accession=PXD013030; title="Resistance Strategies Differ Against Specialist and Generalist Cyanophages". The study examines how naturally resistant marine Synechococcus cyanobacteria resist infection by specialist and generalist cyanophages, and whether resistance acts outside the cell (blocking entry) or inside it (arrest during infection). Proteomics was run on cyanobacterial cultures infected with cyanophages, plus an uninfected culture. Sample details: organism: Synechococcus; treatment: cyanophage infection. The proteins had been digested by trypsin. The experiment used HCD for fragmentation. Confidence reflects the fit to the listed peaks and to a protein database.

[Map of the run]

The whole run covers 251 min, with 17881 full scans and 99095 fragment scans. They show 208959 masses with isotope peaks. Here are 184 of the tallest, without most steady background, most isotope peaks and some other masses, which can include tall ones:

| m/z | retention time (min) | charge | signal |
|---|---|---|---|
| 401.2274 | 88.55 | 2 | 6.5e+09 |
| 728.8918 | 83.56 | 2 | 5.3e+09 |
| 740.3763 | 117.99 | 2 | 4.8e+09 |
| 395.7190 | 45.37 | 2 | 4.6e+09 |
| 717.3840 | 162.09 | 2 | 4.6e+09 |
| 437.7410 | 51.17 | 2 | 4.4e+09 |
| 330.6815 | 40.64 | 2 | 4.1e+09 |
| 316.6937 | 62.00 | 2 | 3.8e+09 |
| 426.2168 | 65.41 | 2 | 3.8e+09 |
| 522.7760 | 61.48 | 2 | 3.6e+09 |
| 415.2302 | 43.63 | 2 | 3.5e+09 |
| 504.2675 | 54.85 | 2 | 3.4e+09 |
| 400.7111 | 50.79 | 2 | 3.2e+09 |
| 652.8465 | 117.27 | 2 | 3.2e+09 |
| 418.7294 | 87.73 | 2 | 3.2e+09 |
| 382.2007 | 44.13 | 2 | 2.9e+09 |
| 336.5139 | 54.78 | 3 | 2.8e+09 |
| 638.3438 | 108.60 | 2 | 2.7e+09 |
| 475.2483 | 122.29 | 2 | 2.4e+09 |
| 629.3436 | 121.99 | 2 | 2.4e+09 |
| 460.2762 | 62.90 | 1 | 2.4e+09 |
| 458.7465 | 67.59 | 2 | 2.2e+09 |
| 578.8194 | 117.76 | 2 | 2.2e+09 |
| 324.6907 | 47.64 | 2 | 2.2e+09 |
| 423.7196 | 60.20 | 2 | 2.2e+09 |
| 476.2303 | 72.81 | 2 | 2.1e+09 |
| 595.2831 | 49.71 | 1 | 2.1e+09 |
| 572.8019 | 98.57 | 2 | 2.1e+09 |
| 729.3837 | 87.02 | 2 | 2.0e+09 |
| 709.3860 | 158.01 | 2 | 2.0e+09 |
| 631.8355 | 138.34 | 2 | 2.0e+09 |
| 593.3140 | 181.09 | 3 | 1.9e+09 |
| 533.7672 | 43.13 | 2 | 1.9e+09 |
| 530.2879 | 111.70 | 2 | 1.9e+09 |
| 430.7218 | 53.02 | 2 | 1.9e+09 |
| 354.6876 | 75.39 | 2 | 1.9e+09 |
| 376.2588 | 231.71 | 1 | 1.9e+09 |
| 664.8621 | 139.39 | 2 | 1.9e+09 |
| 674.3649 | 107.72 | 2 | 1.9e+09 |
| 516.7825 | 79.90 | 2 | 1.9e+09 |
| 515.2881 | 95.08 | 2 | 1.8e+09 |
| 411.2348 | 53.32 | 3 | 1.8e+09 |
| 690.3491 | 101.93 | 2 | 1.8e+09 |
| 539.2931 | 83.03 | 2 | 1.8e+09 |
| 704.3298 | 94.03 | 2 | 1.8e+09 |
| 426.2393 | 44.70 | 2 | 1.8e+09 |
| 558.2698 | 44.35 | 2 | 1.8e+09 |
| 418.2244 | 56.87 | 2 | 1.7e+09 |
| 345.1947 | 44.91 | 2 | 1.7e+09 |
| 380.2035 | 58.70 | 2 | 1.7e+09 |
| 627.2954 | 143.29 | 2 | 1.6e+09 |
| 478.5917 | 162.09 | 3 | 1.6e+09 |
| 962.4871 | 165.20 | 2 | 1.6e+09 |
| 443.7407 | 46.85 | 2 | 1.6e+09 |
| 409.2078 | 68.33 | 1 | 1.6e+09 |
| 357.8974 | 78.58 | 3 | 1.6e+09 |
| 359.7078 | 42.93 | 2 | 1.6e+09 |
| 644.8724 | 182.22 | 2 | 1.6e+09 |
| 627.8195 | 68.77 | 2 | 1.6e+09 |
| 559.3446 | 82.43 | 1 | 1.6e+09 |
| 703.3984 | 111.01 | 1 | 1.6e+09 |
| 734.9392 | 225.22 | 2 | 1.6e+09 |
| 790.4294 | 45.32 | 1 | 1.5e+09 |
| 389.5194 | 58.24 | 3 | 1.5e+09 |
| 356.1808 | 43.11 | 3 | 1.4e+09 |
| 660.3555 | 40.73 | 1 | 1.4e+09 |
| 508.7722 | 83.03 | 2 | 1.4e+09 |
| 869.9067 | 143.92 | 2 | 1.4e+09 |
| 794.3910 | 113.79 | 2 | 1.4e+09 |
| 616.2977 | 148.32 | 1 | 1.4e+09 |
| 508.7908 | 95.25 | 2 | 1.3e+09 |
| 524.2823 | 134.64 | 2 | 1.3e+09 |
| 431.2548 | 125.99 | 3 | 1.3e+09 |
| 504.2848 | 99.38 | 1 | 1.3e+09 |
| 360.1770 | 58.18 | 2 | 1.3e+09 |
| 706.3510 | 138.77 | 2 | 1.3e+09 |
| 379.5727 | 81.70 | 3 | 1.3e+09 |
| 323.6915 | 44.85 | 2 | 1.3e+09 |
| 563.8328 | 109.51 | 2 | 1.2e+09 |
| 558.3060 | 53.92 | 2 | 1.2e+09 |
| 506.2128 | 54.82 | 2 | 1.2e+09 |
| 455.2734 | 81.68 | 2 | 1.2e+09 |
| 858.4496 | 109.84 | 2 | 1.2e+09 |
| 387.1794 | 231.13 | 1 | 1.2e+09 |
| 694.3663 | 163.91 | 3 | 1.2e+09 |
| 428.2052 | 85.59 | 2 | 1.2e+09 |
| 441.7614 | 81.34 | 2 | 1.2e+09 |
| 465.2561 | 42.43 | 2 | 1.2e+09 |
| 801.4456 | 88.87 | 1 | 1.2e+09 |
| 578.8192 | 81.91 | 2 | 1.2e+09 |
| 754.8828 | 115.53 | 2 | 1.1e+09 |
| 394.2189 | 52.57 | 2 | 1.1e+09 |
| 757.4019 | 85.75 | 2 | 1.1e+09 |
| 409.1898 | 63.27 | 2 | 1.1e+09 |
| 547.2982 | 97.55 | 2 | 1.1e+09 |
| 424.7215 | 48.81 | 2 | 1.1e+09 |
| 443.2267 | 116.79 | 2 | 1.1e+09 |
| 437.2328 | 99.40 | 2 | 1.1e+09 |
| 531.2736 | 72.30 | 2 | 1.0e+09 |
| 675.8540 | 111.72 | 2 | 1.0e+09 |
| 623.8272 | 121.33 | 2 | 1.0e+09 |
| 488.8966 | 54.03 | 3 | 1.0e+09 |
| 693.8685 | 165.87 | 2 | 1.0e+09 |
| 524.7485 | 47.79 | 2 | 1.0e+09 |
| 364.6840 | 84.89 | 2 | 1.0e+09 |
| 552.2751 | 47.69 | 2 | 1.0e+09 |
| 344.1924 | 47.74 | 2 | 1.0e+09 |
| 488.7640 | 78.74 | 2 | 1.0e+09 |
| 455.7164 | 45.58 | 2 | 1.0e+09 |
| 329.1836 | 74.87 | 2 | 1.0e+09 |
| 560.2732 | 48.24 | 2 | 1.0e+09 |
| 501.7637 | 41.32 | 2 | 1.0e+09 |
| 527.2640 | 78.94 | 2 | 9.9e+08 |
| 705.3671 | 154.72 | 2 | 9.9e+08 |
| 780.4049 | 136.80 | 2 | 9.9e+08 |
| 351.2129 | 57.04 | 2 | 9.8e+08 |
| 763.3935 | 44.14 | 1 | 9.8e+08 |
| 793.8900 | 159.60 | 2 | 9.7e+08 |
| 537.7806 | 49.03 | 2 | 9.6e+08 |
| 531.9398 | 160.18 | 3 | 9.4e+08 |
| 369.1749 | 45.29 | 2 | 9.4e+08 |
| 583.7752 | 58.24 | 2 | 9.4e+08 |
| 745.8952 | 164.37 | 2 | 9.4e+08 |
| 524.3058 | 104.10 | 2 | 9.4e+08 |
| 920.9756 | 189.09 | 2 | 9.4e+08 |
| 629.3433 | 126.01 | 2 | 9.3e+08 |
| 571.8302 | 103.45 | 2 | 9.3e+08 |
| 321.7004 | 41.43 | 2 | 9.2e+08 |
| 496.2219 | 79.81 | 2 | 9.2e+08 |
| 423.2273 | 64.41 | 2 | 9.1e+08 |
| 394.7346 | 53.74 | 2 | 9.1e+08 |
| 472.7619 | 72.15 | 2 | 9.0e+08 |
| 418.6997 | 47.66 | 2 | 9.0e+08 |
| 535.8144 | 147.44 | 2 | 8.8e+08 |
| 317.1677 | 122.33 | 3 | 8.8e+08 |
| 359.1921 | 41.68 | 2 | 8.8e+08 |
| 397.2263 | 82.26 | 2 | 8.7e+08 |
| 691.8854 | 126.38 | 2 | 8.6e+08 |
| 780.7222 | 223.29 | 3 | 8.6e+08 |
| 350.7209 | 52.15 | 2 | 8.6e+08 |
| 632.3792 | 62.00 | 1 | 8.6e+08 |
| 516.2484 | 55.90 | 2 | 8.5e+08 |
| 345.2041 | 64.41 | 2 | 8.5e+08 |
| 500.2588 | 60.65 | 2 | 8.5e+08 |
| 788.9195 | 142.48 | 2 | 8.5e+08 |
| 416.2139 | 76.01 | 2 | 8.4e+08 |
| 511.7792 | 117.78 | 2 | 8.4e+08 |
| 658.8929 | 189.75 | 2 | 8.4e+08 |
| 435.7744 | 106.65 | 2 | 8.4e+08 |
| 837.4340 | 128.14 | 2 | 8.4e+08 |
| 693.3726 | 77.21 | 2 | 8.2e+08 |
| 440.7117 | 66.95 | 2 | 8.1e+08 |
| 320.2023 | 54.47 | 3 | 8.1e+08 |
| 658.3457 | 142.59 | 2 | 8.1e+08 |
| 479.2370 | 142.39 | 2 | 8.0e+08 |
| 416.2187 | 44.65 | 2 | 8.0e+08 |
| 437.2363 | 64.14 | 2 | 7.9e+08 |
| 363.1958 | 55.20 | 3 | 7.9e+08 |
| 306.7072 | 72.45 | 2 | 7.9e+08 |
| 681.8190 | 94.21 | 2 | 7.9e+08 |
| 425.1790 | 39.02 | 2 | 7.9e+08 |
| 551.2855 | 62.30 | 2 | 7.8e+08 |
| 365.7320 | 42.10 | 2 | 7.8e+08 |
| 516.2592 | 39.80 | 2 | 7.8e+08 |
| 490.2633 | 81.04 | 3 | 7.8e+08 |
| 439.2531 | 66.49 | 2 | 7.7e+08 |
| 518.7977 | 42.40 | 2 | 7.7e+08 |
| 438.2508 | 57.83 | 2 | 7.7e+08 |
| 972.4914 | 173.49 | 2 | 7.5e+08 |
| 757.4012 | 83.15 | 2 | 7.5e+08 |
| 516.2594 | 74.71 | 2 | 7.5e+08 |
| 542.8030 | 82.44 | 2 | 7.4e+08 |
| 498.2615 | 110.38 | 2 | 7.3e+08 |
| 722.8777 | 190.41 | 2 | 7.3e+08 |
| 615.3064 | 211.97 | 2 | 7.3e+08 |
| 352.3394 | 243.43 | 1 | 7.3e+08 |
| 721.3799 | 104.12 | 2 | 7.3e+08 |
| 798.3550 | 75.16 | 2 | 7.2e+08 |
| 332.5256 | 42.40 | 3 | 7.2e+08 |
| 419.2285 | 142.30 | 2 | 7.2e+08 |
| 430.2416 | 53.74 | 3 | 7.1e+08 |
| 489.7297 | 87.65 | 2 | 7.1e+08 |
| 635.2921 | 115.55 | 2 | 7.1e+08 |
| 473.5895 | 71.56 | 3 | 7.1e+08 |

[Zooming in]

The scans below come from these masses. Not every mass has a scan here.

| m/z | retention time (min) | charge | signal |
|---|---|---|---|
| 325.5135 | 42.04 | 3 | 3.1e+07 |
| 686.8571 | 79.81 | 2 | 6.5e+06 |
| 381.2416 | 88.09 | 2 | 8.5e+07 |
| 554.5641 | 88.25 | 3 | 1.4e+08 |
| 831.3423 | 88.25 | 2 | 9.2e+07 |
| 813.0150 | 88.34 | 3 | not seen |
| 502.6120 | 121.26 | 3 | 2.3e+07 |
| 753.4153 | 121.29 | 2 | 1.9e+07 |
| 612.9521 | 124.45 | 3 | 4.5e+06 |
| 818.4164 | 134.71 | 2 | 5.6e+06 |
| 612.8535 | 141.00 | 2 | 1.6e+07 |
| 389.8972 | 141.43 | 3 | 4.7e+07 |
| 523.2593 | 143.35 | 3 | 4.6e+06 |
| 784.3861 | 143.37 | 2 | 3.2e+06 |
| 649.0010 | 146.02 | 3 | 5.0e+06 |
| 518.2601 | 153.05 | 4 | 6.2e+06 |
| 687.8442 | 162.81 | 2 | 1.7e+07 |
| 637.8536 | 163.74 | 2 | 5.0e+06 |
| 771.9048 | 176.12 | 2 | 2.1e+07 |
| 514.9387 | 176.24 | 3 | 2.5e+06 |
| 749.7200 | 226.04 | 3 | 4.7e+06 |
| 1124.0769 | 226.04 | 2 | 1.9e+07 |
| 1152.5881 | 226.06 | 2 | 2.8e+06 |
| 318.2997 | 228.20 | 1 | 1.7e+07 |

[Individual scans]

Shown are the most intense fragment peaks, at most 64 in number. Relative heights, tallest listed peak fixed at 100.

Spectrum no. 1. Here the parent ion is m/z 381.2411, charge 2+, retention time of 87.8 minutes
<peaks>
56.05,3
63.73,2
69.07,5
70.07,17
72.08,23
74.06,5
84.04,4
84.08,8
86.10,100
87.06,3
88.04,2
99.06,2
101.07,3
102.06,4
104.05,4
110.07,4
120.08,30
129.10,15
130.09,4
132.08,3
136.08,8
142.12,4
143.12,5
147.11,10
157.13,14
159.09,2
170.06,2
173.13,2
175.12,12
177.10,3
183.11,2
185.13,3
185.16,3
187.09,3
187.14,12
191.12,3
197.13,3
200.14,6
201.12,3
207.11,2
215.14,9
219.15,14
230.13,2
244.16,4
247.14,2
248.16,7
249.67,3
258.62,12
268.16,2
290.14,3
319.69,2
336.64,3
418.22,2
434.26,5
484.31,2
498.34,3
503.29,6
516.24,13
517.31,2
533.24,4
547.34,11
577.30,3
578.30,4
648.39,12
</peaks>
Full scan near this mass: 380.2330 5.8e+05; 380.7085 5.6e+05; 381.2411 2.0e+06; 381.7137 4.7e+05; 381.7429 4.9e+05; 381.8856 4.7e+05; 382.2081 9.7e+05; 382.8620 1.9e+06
Best candidate: ITLSVTK
Reliability: 98%
Annotated peaks:
72.08  imm V
74.06  imm T
84.08  imm K-NH3
86.10  imm L/I
129.10  y1-H2O
130.09  y1-NH3
147.11  y1
173.13  internal-LS-CO
183.11  internal-LS-H2O
187.14  a2
197.13  b2-H2O
201.12  internal-LS
215.14  b2
248.16  y2
434.26  y4
547.34  y5
648.39  y6

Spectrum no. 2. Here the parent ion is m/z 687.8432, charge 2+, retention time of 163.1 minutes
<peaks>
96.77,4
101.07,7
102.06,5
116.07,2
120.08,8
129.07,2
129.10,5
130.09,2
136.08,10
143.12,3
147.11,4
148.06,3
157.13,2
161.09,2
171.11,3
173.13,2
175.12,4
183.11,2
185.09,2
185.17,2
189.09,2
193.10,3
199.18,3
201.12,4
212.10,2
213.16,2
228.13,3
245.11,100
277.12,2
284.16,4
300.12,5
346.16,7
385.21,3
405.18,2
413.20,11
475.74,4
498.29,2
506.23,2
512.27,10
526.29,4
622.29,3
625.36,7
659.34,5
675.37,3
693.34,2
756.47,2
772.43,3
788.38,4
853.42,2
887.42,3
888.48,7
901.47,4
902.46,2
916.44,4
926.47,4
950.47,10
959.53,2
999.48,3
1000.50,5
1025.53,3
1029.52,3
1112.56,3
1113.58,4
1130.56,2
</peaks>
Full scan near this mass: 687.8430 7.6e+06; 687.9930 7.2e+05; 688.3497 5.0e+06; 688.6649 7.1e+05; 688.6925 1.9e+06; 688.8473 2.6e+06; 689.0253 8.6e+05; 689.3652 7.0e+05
Best candidate: IPSDIVFEQTPE
Reliability: 95%
Annotated peaks:
101.07  imm Q
102.06  imm E
120.08  imm F
148.06  y1
185.09  internal-PS
185.17  internal-IV-CO
213.16  internal-IV
245.11  y2
277.12  internal-FE
300.12  internal-PSD
346.16  y3
385.21  a4
405.18  internal-FEQ
413.20  b4
498.29  a5
506.23  internal-FEQT
512.27  internal-PSDIV
526.29  b5
625.36  b6
659.34  internal-PSDIVF
772.43  b7
901.47  b8
1029.52  b9
1112.56  b10-H2O
1130.56  b10

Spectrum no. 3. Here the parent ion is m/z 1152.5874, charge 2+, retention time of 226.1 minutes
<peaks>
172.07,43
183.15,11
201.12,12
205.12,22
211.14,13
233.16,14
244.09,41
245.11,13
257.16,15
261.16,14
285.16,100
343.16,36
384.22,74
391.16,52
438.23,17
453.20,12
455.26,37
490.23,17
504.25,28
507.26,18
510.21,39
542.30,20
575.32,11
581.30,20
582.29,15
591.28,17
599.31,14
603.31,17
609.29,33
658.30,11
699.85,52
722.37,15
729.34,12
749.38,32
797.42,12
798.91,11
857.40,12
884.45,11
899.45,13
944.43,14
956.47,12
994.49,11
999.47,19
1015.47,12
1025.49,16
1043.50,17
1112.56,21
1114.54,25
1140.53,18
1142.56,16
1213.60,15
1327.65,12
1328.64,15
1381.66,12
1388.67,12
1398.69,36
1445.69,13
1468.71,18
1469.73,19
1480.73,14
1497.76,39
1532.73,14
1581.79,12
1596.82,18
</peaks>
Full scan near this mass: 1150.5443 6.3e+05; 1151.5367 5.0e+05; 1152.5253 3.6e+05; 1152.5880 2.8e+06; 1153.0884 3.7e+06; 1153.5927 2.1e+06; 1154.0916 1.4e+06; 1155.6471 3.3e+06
Best candidate: (cam)-GGIVASGPTSDLSQAVVDQFLSV
Reliability: 70%
Annotated peaks:
172.07  b2
205.12  y2
257.16  a3
285.16  b3
343.16  internal-VDQ
384.22  b4
391.16  internal-DQF
455.26  b5
490.23  internal-VDQF
504.25  internal-DQFL
542.30  b6
575.32  y5-H2O
581.30  b7-H2O
599.31  b7
797.42  b9
884.45  b10
999.47  b11
1112.56  b12
1327.65  b14
1381.66  b15-NH3
1398.69  b15
1480.73  b16-NH3
1497.76  b16
1596.82  b17

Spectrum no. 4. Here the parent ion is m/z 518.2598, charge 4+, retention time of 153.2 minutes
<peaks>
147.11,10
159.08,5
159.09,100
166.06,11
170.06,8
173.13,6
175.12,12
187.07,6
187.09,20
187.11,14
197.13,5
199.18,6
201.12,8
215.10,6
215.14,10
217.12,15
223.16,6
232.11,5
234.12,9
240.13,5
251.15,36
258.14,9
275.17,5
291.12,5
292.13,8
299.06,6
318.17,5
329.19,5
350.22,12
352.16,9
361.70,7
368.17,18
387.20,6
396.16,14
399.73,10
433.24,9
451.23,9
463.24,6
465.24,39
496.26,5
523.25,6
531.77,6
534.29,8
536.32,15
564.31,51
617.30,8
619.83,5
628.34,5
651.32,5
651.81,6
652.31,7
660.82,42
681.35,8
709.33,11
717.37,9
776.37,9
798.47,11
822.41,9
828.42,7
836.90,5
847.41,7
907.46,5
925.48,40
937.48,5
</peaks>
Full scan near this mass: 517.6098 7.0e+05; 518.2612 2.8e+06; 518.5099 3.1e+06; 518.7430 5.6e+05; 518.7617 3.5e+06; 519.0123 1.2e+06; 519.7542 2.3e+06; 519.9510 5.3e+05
Best candidate: IHVDVWSGNHPFFTGTQK
Reliability: 99%
Annotated peaks:
147.11  y1
159.08  internal-TG
159.09  imm W
187.11  internal-VD-CO
215.10  internal-VD
223.16  a2
251.15  b2
258.14  y2-NH3
275.17  y2
350.22  b3
352.16  internal-HVD
396.16  internal-SGNH
433.24  y4
451.23  internal-HVDV
463.24  y8^2+
465.24  b4
523.25  y9-NH3^2+
531.77  y9^2+
534.29  y5
536.32  a5
564.31  b5
617.30  y11^2+
651.32  internal-PFFTGT
651.81  y12-H2O^2+
652.31  y12-NH3^2+
660.82  y12^2+
681.35  y6
828.42  y7
907.46  y8-H2O
925.48  y8

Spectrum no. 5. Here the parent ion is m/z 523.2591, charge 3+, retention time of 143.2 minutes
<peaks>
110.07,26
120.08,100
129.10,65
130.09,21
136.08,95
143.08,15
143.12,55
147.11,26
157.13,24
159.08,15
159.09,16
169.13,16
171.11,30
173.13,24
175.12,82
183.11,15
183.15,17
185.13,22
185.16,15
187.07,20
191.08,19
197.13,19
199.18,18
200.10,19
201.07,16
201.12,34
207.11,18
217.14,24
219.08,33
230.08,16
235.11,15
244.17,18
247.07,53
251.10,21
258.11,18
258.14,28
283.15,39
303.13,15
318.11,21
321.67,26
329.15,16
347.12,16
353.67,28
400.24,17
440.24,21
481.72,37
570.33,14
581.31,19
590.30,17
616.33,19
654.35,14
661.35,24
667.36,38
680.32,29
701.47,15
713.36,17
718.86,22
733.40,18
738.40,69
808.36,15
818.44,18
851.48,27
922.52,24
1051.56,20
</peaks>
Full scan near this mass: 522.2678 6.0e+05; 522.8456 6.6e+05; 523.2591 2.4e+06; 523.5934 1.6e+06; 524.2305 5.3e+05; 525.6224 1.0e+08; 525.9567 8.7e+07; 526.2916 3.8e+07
Best candidate: MDAAQEAIANLQHR
Reliability: 99%
Annotated peaks:
110.07  imm H
175.12  y1
219.08  a2
247.07  b2
258.11  internal-DAA
318.11  b3
329.15  internal-AQE
440.24  y3
581.31  y10-H2O^2+
661.35  y12^2+
667.36  y5
718.86  y13^2+
738.40  y6
851.48  y7
922.52  y8
1051.56  y9

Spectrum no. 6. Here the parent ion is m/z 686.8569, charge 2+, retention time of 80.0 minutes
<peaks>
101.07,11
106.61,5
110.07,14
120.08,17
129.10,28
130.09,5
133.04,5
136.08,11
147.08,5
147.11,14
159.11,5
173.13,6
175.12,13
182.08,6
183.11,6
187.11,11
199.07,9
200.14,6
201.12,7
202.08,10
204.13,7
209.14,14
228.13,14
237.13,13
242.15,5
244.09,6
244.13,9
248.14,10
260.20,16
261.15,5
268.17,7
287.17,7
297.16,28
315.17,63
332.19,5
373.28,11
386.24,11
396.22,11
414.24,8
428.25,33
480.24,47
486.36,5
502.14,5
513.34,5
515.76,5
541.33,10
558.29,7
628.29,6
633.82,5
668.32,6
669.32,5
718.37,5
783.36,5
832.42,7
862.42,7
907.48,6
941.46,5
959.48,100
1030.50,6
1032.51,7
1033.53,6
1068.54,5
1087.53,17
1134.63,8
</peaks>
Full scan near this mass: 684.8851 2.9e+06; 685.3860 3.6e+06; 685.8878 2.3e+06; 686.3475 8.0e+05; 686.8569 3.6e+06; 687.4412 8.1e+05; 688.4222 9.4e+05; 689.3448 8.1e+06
Best candidate: unknown

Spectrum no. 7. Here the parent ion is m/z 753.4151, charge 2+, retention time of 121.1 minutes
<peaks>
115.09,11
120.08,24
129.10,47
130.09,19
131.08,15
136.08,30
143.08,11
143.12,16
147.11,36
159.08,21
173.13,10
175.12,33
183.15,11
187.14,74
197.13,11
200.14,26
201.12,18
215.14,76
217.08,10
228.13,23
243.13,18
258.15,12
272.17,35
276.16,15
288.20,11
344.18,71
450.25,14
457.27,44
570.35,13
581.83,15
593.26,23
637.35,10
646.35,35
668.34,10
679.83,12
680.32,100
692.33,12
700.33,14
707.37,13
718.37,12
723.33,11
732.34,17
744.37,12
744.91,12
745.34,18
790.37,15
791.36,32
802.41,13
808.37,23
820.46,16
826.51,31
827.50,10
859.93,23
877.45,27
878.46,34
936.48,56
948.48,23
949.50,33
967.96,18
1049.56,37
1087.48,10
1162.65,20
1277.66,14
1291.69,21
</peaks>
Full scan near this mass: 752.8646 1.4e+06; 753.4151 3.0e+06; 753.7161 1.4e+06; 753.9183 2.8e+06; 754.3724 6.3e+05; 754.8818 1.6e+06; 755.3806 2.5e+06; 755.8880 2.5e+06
Best candidate: TLELLKQPGSYEK
Reliability: 99%
Annotated peaks:
129.10  y1-H2O
130.09  y1-NH3
136.08  imm Y
147.11  y1
187.14  a2
197.13  b2-H2O
215.14  b2
243.13  internal-LE
258.15  y2-H2O
276.16  y2
344.18  b3
457.27  b4
570.35  b5
581.83  y10^2+
637.35  y11-H2O^2+
646.35  y11^2+
680.32  y6
790.37  y7-H2O
791.36  y7-NH3
826.51  b7
936.48  y8
1049.56  y9
1162.65  y10
1291.69  y11

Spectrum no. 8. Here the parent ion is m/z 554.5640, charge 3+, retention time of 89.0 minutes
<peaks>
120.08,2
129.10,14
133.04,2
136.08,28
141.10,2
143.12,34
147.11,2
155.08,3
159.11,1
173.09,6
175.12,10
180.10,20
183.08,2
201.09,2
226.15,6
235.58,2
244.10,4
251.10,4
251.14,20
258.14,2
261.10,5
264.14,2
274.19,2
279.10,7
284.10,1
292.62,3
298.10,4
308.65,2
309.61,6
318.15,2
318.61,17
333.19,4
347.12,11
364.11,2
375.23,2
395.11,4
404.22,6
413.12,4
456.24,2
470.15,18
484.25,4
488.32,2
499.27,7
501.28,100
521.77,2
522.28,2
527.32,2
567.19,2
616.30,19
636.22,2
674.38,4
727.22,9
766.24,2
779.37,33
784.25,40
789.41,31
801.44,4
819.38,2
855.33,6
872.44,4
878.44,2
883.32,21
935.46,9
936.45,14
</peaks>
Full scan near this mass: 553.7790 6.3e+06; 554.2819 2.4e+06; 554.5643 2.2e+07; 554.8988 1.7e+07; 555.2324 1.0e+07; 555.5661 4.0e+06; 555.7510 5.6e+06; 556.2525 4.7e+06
Best candidate: HC(cam)DGPC(cam)GVYDPASAR
Reliability: 99%
Annotated peaks:
133.04  imm C(cam)
136.08  imm Y
155.08  internal-GP
175.12  y1
235.58  b4^2+
251.10  internal-YD-CO
251.14  y5^2+
279.10  internal-YD
284.10  b5^2+
298.10  b2
308.65  y6^2+
333.19  y3
364.11  b6^2+
395.11  b3-H2O
404.22  y4
413.12  b3
470.15  b4
484.25  y5-NH3
501.28  y5
567.19  b5
616.30  y6
727.22  b6
766.24  b7-H2O
779.37  y7
784.25  b7
878.44  y8
883.32  b8
935.46  y9

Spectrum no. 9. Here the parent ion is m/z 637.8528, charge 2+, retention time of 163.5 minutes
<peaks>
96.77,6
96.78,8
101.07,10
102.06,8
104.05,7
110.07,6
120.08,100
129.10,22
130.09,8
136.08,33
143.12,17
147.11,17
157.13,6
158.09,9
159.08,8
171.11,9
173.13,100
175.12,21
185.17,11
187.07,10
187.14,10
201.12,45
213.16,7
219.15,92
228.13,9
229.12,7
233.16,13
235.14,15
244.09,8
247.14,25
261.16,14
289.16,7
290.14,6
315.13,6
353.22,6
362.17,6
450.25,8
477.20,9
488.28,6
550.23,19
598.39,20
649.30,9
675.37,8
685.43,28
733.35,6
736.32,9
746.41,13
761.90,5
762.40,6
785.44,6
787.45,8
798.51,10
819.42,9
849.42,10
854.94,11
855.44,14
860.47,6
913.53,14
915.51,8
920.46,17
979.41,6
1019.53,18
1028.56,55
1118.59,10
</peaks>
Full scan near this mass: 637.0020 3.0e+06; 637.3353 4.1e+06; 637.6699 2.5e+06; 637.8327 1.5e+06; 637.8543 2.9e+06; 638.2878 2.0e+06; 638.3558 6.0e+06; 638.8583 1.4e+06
Best candidate: FVDDLSPAALVK
Reliability: 99%
Annotated peaks:
120.08  imm F
129.10  y1-H2O
130.09  y1-NH3
147.11  y1
219.15  a2
247.14  b2
353.22  internal-PAAL
362.17  b3
477.20  b4
598.39  y6
685.43  y7
798.51  y8
913.53  y9
1028.56  y10

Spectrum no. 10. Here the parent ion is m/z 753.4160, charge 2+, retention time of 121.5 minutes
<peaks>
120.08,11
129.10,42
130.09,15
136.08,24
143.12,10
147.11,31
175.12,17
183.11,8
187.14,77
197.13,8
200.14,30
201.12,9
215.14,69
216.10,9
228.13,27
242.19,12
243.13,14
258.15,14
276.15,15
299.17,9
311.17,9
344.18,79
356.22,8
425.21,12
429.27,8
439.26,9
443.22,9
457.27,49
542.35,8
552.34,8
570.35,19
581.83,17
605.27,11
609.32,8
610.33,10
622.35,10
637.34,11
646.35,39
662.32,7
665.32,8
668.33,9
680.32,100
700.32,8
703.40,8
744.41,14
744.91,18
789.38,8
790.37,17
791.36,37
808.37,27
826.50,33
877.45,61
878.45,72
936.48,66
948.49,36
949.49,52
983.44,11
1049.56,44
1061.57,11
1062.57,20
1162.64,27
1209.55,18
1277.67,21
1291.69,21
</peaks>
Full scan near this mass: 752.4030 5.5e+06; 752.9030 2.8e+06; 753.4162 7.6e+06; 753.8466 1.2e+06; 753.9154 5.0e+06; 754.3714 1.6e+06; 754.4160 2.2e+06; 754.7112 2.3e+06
Same precursor as scan 7 and at about the same time. Recurring here: that scan's y2, y6, y8, y9, y10, y10^2+, y11 and y11^2+.
Best candidate: TLELLKQPGSYEK
Reliability: 99%
Annotated peaks:
129.10  y1-H2O
130.09  y1-NH3
136.08  imm Y
147.11  y1
187.14  a2
197.13  b2-H2O
215.14  b2
242.19  internal-LK
243.13  internal-LE
258.15  y2-H2O
276.15  y2
344.18  b3
356.22  internal-LEL
429.27  a4
439.26  b4-H2O
457.27  b4
542.35  a5
552.34  b5-H2O
570.35  b5
581.83  y10^2+
637.34  y11-H2O^2+
646.35  y11^2+
662.32  y6-H2O
680.32  y6
744.41  precursor-H2O^2+
744.91  precursor-NH3^2+
790.37  y7-H2O
791.36  y7-NH3
826.50  b7
936.48  y8
1049.56  y9
1162.64  y10
1291.69  y11

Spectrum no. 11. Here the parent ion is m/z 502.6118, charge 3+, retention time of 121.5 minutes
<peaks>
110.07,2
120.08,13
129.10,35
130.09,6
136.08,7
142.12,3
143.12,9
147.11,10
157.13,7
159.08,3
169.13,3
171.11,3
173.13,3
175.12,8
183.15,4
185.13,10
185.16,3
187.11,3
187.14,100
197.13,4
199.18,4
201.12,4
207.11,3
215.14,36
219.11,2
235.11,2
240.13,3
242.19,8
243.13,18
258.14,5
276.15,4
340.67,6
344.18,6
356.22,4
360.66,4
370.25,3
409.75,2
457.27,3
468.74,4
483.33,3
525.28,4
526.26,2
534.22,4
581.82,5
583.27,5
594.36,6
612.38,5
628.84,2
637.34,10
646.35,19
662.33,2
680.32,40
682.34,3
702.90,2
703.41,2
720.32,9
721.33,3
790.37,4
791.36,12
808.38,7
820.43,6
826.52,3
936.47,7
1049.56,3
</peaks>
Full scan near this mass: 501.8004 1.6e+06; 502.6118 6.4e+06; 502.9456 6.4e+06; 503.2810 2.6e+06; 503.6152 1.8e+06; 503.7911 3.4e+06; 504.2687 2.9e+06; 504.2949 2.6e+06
Same neutral mass as scan 7, at another charge and at about the same time. Shared peaks include that scan's b4, y1, y2, y6, y8, y9, y10^2+ and y11^2+.
Best candidate: TLELLKQPGSYEK
Reliability: 99%
Annotated peaks:
129.10  y1-H2O
130.09  y1-NH3
136.08  imm Y
147.11  y1
187.14  a2
197.13  b2-H2O
215.14  b2
242.19  internal-LK
243.13  internal-LE
258.14  y2-H2O
276.15  y2
340.67  y6^2+
344.18  b3
356.22  internal-LEL
370.25  internal-LKQ
457.27  b4
468.74  y8^2+
525.28  y9^2+
534.22  internal-PGSYE
581.82  y10^2+
583.27  y5
637.34  y11-H2O^2+
646.35  y11^2+
680.32  y6
790.37  y7-H2O
791.36  y7-NH3
808.38  y7
936.47  y8
1049.56  y9

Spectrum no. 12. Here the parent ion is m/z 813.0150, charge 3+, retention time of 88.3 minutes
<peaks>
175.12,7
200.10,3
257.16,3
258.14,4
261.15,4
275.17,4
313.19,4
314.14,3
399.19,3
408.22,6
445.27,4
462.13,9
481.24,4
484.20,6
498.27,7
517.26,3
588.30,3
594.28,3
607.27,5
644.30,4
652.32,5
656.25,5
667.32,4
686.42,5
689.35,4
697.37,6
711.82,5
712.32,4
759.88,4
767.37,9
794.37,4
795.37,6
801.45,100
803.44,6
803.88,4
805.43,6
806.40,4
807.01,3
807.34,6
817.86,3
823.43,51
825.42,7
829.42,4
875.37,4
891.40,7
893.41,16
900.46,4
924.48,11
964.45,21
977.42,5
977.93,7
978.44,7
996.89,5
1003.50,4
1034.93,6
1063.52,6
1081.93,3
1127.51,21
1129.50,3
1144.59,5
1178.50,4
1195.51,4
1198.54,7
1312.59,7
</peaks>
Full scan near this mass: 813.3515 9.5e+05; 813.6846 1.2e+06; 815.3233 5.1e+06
Best candidate: (pyro)-QEKDGDFSEDQSRDEQDAVQK
Reliability: 90%
Annotated peaks:
257.16  y2-H2O
258.14  y2-NH3
275.17  y2
445.27  y4
484.20  b4
588.30  y10^2+
652.32  y11^2+
656.25  b6
807.01  precursor-H2O^3+
807.34  precursor-NH3^3+
817.86  y14^2+
891.40  y15^2+
977.42  y17^2+
977.93  y17^2+ 13C
996.89  b17^2+
1034.93  y18^2+
1081.93  b19^2+

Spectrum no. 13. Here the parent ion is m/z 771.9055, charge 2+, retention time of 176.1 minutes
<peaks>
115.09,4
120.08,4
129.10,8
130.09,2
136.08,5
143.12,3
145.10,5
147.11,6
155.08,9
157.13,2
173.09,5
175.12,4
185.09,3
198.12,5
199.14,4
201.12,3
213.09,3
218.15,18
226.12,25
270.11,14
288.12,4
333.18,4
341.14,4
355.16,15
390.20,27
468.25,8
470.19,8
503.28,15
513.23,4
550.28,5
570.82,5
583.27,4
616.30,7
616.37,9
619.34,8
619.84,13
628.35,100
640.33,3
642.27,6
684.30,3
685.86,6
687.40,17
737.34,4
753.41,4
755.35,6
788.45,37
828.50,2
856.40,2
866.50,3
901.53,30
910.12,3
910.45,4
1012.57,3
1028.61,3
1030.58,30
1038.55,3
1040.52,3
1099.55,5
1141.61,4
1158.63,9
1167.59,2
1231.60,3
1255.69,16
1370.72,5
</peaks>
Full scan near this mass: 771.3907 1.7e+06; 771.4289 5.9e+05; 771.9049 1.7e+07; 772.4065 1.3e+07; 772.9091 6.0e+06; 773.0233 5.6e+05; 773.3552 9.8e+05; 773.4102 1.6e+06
Best candidate: ATDPQELTALIGDAK
Reliability: 99%
Annotated peaks:
129.10  y1-H2O
130.09  y1-NH3
145.10  a2
147.11  y1
155.08  b2-H2O
173.09  b2
185.09  internal-DP-CO
198.12  internal-PQ-CO
201.12  y2-NH3
213.09  internal-DP
218.15  y2
226.12  internal-PQ
270.11  b3-H2O
288.12  b3
333.18  y3
341.14  internal-DPQ
355.16  internal-PQE
390.20  y4
468.25  internal-PQEL
470.19  internal-DPQE
503.28  y5
513.23  b5
570.82  y11-H2O^2+
616.37  y6
619.34  y12-H2O^2+
619.84  y12-NH3^2+
628.35  y12^2+
640.33  internal-PQELTA
642.27  b6
685.86  y13^2+
687.40  y7
737.34  b7-H2O
755.35  b7
788.45  y8
856.40  b8
901.53  y9
1012.57  y10-H2O
1030.58  y10
1040.52  b10
1141.61  y11-NH3
1158.63  y11
1255.69  y12
1370.72  y13

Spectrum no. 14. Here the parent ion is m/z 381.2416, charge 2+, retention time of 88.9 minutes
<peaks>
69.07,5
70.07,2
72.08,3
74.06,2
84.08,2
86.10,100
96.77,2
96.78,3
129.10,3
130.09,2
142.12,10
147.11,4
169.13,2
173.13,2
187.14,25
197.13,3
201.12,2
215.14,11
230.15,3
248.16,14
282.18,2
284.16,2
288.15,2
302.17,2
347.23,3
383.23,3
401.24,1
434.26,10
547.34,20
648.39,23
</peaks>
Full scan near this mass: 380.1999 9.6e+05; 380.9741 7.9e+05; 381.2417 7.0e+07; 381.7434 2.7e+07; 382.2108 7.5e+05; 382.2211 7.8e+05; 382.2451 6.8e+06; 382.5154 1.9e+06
Same precursor as scan 1. Recurring here: that scan's b2, y1, y2, y4, y5 and y6.
Best candidate: ITLSVTK
Reliability: 99%
Annotated peaks:
72.08  imm V
74.06  imm T
84.08  imm K-NH3
86.10  imm L/I
129.10  y1-H2O
130.09  y1-NH3
147.11  y1
173.13  internal-LS-CO
187.14  a2
197.13  b2-H2O
201.12  internal-LS
215.14  b2
230.15  y2-H2O
248.16  y2
284.16  internal-TLS-H2O
288.15  internal-SVT
302.17  internal-TLS
347.23  y3
434.26  y4
547.34  y5
648.39  y6

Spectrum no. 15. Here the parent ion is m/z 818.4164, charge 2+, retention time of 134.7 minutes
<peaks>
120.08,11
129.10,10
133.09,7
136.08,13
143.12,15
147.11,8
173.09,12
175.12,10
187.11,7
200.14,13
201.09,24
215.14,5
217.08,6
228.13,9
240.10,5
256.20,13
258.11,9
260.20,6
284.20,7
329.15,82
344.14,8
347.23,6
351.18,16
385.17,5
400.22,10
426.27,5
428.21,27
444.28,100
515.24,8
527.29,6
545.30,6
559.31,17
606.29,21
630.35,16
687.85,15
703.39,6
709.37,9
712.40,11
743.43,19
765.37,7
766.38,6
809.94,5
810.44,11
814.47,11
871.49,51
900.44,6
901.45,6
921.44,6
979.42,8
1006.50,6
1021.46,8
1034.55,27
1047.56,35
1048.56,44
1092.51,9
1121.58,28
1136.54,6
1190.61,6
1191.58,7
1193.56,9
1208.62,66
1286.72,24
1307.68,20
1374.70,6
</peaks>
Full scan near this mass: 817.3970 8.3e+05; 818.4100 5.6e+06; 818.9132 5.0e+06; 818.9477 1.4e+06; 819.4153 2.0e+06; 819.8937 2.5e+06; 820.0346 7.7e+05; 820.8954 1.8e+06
Best candidate: AEQVSSYGALADPSLK
Reliability: 99%
Annotated peaks:
129.10  y1-H2O
136.08  imm Y
147.11  y1
173.09  a2
187.11  internal-VS
200.14  internal-QV-CO
201.09  b2
228.13  internal-QV
240.10  internal-EQ-H2O
258.11  internal-EQ
260.20  y2
329.15  b3
347.23  y3
400.22  a4
426.27  y4-H2O
428.21  b4
444.28  y4
515.24  b5
559.31  y5
630.35  y6
709.37  y14-H2O^2+
743.43  y7
814.47  y8
871.49  y9
1034.55  y10
1121.58  y11
1190.61  y12-H2O
1191.58  y12-NH3
1208.62  y12
1307.68  y13

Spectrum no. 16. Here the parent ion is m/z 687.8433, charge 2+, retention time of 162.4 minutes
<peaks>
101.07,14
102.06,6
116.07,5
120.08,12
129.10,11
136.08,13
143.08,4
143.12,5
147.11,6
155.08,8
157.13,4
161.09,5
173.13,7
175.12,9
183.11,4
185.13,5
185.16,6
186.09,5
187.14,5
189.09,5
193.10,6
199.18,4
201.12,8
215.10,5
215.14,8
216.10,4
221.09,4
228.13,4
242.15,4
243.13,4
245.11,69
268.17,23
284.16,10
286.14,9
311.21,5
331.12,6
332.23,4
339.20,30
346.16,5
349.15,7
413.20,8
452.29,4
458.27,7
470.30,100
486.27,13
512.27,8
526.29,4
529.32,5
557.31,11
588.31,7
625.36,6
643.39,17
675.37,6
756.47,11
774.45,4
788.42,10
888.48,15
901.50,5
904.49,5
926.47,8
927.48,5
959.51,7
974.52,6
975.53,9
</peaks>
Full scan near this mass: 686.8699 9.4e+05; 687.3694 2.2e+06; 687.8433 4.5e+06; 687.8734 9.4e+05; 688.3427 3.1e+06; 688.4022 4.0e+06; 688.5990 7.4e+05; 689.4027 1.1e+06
The same precursor as scan 2. The peaks in common include that scan's b4, b5, b6, y2 and y3.
Best candidate: IPSDIVFEQTPE
Reliability: 80%
Annotated peaks:
101.07  imm Q
102.06  imm E
120.08  imm F
245.11  y2
346.16  y3
413.20  b4
526.29  b5
625.36  b6

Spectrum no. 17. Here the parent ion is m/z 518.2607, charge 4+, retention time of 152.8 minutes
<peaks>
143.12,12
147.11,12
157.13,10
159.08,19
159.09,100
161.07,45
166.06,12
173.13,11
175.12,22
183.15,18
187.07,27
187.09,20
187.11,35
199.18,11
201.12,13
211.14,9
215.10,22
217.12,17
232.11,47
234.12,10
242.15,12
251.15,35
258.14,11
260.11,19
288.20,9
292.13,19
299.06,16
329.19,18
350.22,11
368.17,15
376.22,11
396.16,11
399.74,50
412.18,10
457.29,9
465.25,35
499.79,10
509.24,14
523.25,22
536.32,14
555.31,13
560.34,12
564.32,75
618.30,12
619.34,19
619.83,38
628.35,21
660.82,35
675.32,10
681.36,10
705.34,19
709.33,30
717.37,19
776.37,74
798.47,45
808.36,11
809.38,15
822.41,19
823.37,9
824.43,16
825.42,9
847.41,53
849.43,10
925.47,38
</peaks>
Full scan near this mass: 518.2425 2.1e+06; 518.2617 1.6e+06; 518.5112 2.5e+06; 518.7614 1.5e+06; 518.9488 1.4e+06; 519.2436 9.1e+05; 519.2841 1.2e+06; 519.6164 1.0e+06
Same precursor as scan 4 and at about the same time. Recurring here: that scan's b2, b3, b4, b5, y1, y6, y8 and y12^2+.
Best candidate: IHVDVWSGNHPFFTGTQK
Reliability: 99%
Annotated peaks:
147.11  y1
159.09  imm W
251.15  b2
258.14  y2-NH3
350.22  b3
376.22  y3
396.16  internal-SGNH
465.25  b4
523.25  y9-NH3^2+
536.32  a5
564.32  b5
660.82  y12^2+
681.36  y6
925.47  y8

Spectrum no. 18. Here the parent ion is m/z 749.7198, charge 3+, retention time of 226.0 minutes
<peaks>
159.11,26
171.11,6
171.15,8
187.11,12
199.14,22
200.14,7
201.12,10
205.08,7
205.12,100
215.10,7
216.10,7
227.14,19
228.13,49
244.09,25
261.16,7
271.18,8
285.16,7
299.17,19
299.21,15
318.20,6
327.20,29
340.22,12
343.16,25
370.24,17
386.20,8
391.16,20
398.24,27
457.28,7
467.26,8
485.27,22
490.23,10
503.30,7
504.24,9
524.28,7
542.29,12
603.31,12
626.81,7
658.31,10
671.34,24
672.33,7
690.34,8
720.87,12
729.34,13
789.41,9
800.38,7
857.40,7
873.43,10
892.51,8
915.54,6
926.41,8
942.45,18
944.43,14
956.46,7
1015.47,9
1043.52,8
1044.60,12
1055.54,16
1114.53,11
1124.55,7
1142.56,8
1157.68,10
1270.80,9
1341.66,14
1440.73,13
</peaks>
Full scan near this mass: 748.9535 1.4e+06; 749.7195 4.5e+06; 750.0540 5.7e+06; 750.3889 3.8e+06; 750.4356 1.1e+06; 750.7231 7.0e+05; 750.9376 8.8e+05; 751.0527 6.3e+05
Best candidate: GGIVASGPTSDLSQAVVDQFLSV
Reliability: 99%
Annotated peaks:
171.11  internal-GI
171.15  internal-VV-CO
187.11  y2-H2O
199.14  internal-VV
200.14  a3
201.12  internal-LS
205.12  y2
215.10  internal-VD
216.10  internal-SQ
228.13  b3
244.09  internal-DQ
261.16  internal-FL
299.17  internal-QAV
299.21  a4
318.20  y3
327.20  b4
343.16  internal-VDQ
370.24  a5
386.20  internal-SQAV
391.16  internal-DQF
398.24  b5
457.28  a6
467.26  b6-H2O
485.27  b6
490.23  internal-VDQF
504.24  internal-DQFL
524.28  b7-H2O
542.29  b7
690.34  y6-H2O
789.41  y7-H2O
942.45  b11
1055.54  b12
1124.55  b13-H2O
1142.56  b13
1341.66  b15
1440.73  b16

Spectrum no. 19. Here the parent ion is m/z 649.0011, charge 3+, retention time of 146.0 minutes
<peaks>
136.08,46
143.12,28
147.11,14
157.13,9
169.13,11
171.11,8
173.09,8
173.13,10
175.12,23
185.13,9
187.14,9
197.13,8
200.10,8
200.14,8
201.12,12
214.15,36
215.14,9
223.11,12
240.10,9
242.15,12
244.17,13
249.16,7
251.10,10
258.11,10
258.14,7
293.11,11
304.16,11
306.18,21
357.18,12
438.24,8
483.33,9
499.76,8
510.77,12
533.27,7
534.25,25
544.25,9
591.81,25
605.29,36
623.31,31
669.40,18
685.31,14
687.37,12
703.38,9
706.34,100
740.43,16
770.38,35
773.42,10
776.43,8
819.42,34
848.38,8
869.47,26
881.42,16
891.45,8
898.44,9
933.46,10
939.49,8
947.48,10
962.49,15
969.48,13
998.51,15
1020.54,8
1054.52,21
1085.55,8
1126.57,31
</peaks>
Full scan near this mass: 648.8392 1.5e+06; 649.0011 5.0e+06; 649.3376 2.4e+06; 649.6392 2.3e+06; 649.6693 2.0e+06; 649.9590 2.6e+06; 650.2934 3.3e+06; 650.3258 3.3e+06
Best candidate: KALLGE(cam)AEEQITATEER
Reliability: 35%
Competing matches: K(cam)ALLGEAEEQITATEER [15%]
Same sequence; the site is what is uncertain.
Annotated peaks, taking the likeliest candidate:
175.12  y1
200.14  b2
304.16  y2
357.18  internal-LGE(cam)
483.33  b5
499.76  b9^2+
534.25  y4
605.29  y5
669.40  b6
706.34  y6
740.43  b7
819.42  y7
869.47  b8
947.48  y8
998.51  b9
1126.57  b10

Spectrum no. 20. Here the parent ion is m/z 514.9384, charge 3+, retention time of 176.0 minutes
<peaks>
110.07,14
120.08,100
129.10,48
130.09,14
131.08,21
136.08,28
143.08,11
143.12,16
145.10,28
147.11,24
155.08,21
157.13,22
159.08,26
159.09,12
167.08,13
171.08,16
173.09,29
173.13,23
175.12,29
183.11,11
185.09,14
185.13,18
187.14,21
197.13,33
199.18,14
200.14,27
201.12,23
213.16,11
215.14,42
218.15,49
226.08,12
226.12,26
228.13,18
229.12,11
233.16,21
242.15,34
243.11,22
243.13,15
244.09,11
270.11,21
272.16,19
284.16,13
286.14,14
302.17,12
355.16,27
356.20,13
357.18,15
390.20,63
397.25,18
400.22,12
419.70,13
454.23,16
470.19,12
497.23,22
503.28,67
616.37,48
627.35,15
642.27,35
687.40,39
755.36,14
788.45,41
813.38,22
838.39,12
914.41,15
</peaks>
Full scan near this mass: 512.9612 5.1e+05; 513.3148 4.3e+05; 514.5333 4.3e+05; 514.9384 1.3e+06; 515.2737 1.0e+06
Same neutral mass as scan 13, at another charge and at about the same time. Shared peaks include that scan's b7, y1, y2, y4, y5, y6, y7 and y8.
Best candidate: ATDPQELTALIGDAK
Reliability: 99%
Annotated peaks:
129.10  y1-H2O
130.09  y1-NH3
145.10  a2
147.11  y1
155.08  b2-H2O
173.09  b2
200.14  y2-H2O
201.12  y2-NH3
218.15  y2
244.09  internal-GDA
270.11  b3-H2O
286.14  internal-IGD
355.16  internal-PQE
357.18  internal-IGDA
390.20  y4
470.19  internal-DPQE
503.28  y5
616.37  y6
642.27  b6
687.40  y7
755.36  b7
788.45  y8
838.39  b8-H2O

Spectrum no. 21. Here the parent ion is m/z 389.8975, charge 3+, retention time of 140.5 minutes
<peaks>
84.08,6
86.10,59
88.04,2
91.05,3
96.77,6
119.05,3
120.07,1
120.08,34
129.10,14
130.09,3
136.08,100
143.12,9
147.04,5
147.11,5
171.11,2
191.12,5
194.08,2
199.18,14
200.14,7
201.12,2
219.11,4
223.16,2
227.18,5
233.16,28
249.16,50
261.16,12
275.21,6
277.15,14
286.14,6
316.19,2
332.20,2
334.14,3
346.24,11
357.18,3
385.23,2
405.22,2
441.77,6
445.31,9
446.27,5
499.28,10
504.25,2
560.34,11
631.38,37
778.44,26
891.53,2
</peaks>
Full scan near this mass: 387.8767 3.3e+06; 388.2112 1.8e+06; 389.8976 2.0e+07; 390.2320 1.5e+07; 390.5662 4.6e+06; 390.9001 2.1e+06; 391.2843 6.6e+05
Best candidate: YLLFADVAKK
Reliability: 99%
Annotated peaks:
84.08  imm K-NH3
86.10  imm L/I
88.04  imm D
120.08  imm F
129.10  y1-H2O
130.09  y1-NH3
136.08  imm Y
143.12  internal-VA-CO
147.11  y1
171.11  internal-VA
191.12  internal-FA-CO
199.18  internal-LL-CO
200.14  internal-AK
219.11  internal-FA
223.16  y4^2+
227.18  internal-LL
233.16  internal-LF-CO
249.16  a2
261.16  internal-LF
275.21  y2
277.15  b2
286.14  internal-ADV
316.19  y6^2+
332.20  internal-LFA
334.14  internal-FAD
346.24  y3
357.18  internal-ADVA
445.31  y4
446.27  y8^2+
560.34  y5
631.38  y6
778.44  y7
891.53  y8

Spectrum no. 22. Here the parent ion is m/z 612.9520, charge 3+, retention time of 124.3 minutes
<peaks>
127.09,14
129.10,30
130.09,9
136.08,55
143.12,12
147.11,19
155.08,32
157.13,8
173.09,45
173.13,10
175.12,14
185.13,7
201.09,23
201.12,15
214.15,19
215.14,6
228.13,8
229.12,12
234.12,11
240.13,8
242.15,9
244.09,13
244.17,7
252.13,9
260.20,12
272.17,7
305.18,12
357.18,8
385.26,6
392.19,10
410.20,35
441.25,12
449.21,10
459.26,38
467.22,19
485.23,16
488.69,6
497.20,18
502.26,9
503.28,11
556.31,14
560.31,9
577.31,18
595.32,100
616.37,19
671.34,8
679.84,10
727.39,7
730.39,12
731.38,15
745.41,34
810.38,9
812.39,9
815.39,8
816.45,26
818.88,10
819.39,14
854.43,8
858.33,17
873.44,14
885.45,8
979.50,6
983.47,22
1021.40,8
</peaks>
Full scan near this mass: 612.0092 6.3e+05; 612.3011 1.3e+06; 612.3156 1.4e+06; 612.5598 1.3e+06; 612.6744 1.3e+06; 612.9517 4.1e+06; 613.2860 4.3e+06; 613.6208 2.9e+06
Best candidate: AEDYHQNYAELNELK
Reliability: 99%
Annotated peaks:
129.10  y1-H2O
130.09  y1-NH3
136.08  imm Y
147.11  y1
173.09  a2
201.09  b2
260.20  y2
357.18  internal-ELN
503.28  y4
616.37  y5
679.84  y11^2+
727.39  y6-H2O
745.41  y6
810.38  y13-NH3^2+
816.45  y7
818.88  y13^2+
819.39  y13^2+ 13C
858.33  b7
979.50  y8
1021.40  b8

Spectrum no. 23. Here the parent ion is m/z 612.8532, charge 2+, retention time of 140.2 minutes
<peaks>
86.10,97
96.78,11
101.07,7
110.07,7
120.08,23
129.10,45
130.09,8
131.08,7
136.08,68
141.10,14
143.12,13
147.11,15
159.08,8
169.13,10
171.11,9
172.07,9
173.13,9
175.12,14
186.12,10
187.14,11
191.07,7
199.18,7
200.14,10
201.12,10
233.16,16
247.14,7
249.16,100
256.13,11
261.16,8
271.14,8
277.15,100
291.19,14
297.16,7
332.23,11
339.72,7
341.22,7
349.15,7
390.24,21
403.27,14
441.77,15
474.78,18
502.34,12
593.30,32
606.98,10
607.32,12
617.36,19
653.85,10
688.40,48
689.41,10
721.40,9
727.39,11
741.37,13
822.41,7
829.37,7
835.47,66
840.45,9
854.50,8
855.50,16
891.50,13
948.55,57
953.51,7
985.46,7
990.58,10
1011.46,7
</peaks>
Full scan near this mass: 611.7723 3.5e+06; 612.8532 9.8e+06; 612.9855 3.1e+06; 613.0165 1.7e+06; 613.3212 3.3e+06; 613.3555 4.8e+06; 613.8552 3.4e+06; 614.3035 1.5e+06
Relative to scan 21, this peptide measures about 57.02 Da heavier. Shared peaks include scan 21's b2 and y1. Shifted by that mass: scan 21's y2 to 332.23, y3 to 403.27, y4 to 502.34, y5 to 617.36, y6 to 688.40.
Best candidate: YLLFADVAK(cam)K
Reliability: 90%
Annotated peaks:
86.10  imm L/I
120.08  imm F
129.10  y1-H2O
130.09  y1-NH3
136.08  imm Y
143.12  internal-VA-CO
147.11  y1
171.11  internal-VA
233.16  internal-LF-CO
249.16  a2
261.16  internal-LF
277.15  b2
332.23  y2
390.24  b3
403.27  y3
474.78  y8^2+
502.34  y4
617.36  y5
688.40  y6
835.47  y7
948.55  y8

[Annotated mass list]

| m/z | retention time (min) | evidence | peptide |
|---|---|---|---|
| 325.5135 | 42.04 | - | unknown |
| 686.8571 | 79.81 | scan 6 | unknown |
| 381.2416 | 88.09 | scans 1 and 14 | ITLSVTK |
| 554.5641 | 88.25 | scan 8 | HC(cam)DGPC(cam)GVYDPASAR |
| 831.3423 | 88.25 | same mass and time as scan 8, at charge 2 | HC(cam)DGPC(cam)GVYDPASAR |
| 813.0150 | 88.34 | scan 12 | (pyro)-QEKDGDFSEDQSRDEQDAVQK |
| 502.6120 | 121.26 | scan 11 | TLELLKQPGSYEK |
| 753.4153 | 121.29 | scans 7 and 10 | TLELLKQPGSYEK |
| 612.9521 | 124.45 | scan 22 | AEDYHQNYAELNELK |
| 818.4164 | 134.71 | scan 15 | AEQVSSYGALADPSLK |
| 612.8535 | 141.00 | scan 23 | YLLFADVAK(cam)K |
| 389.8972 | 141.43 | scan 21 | YLLFADVAKK |
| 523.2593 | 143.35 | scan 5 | MDAAQEAIANLQHR |
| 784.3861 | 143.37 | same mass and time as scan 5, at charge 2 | MDAAQEAIANLQHR |
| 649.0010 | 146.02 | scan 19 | KALLGE(cam)AEEQITATEER (only a guess) |
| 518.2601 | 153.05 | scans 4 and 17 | IHVDVWSGNHPFFTGTQK |
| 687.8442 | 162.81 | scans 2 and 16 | IPSDIVFEQTPE |
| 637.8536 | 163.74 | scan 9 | FVDDLSPAALVK |
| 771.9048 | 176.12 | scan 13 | ATDPQELTALIGDAK |
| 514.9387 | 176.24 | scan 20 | ATDPQELTALIGDAK |
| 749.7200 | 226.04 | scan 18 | GGIVASGPTSDLSQAVVDQFLSV |
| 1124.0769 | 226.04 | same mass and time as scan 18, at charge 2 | GGIVASGPTSDLSQAVVDQFLSV |
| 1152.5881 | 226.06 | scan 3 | (cam)-GGIVASGPTSDLSQAVVDQFLSV (uncertain) |
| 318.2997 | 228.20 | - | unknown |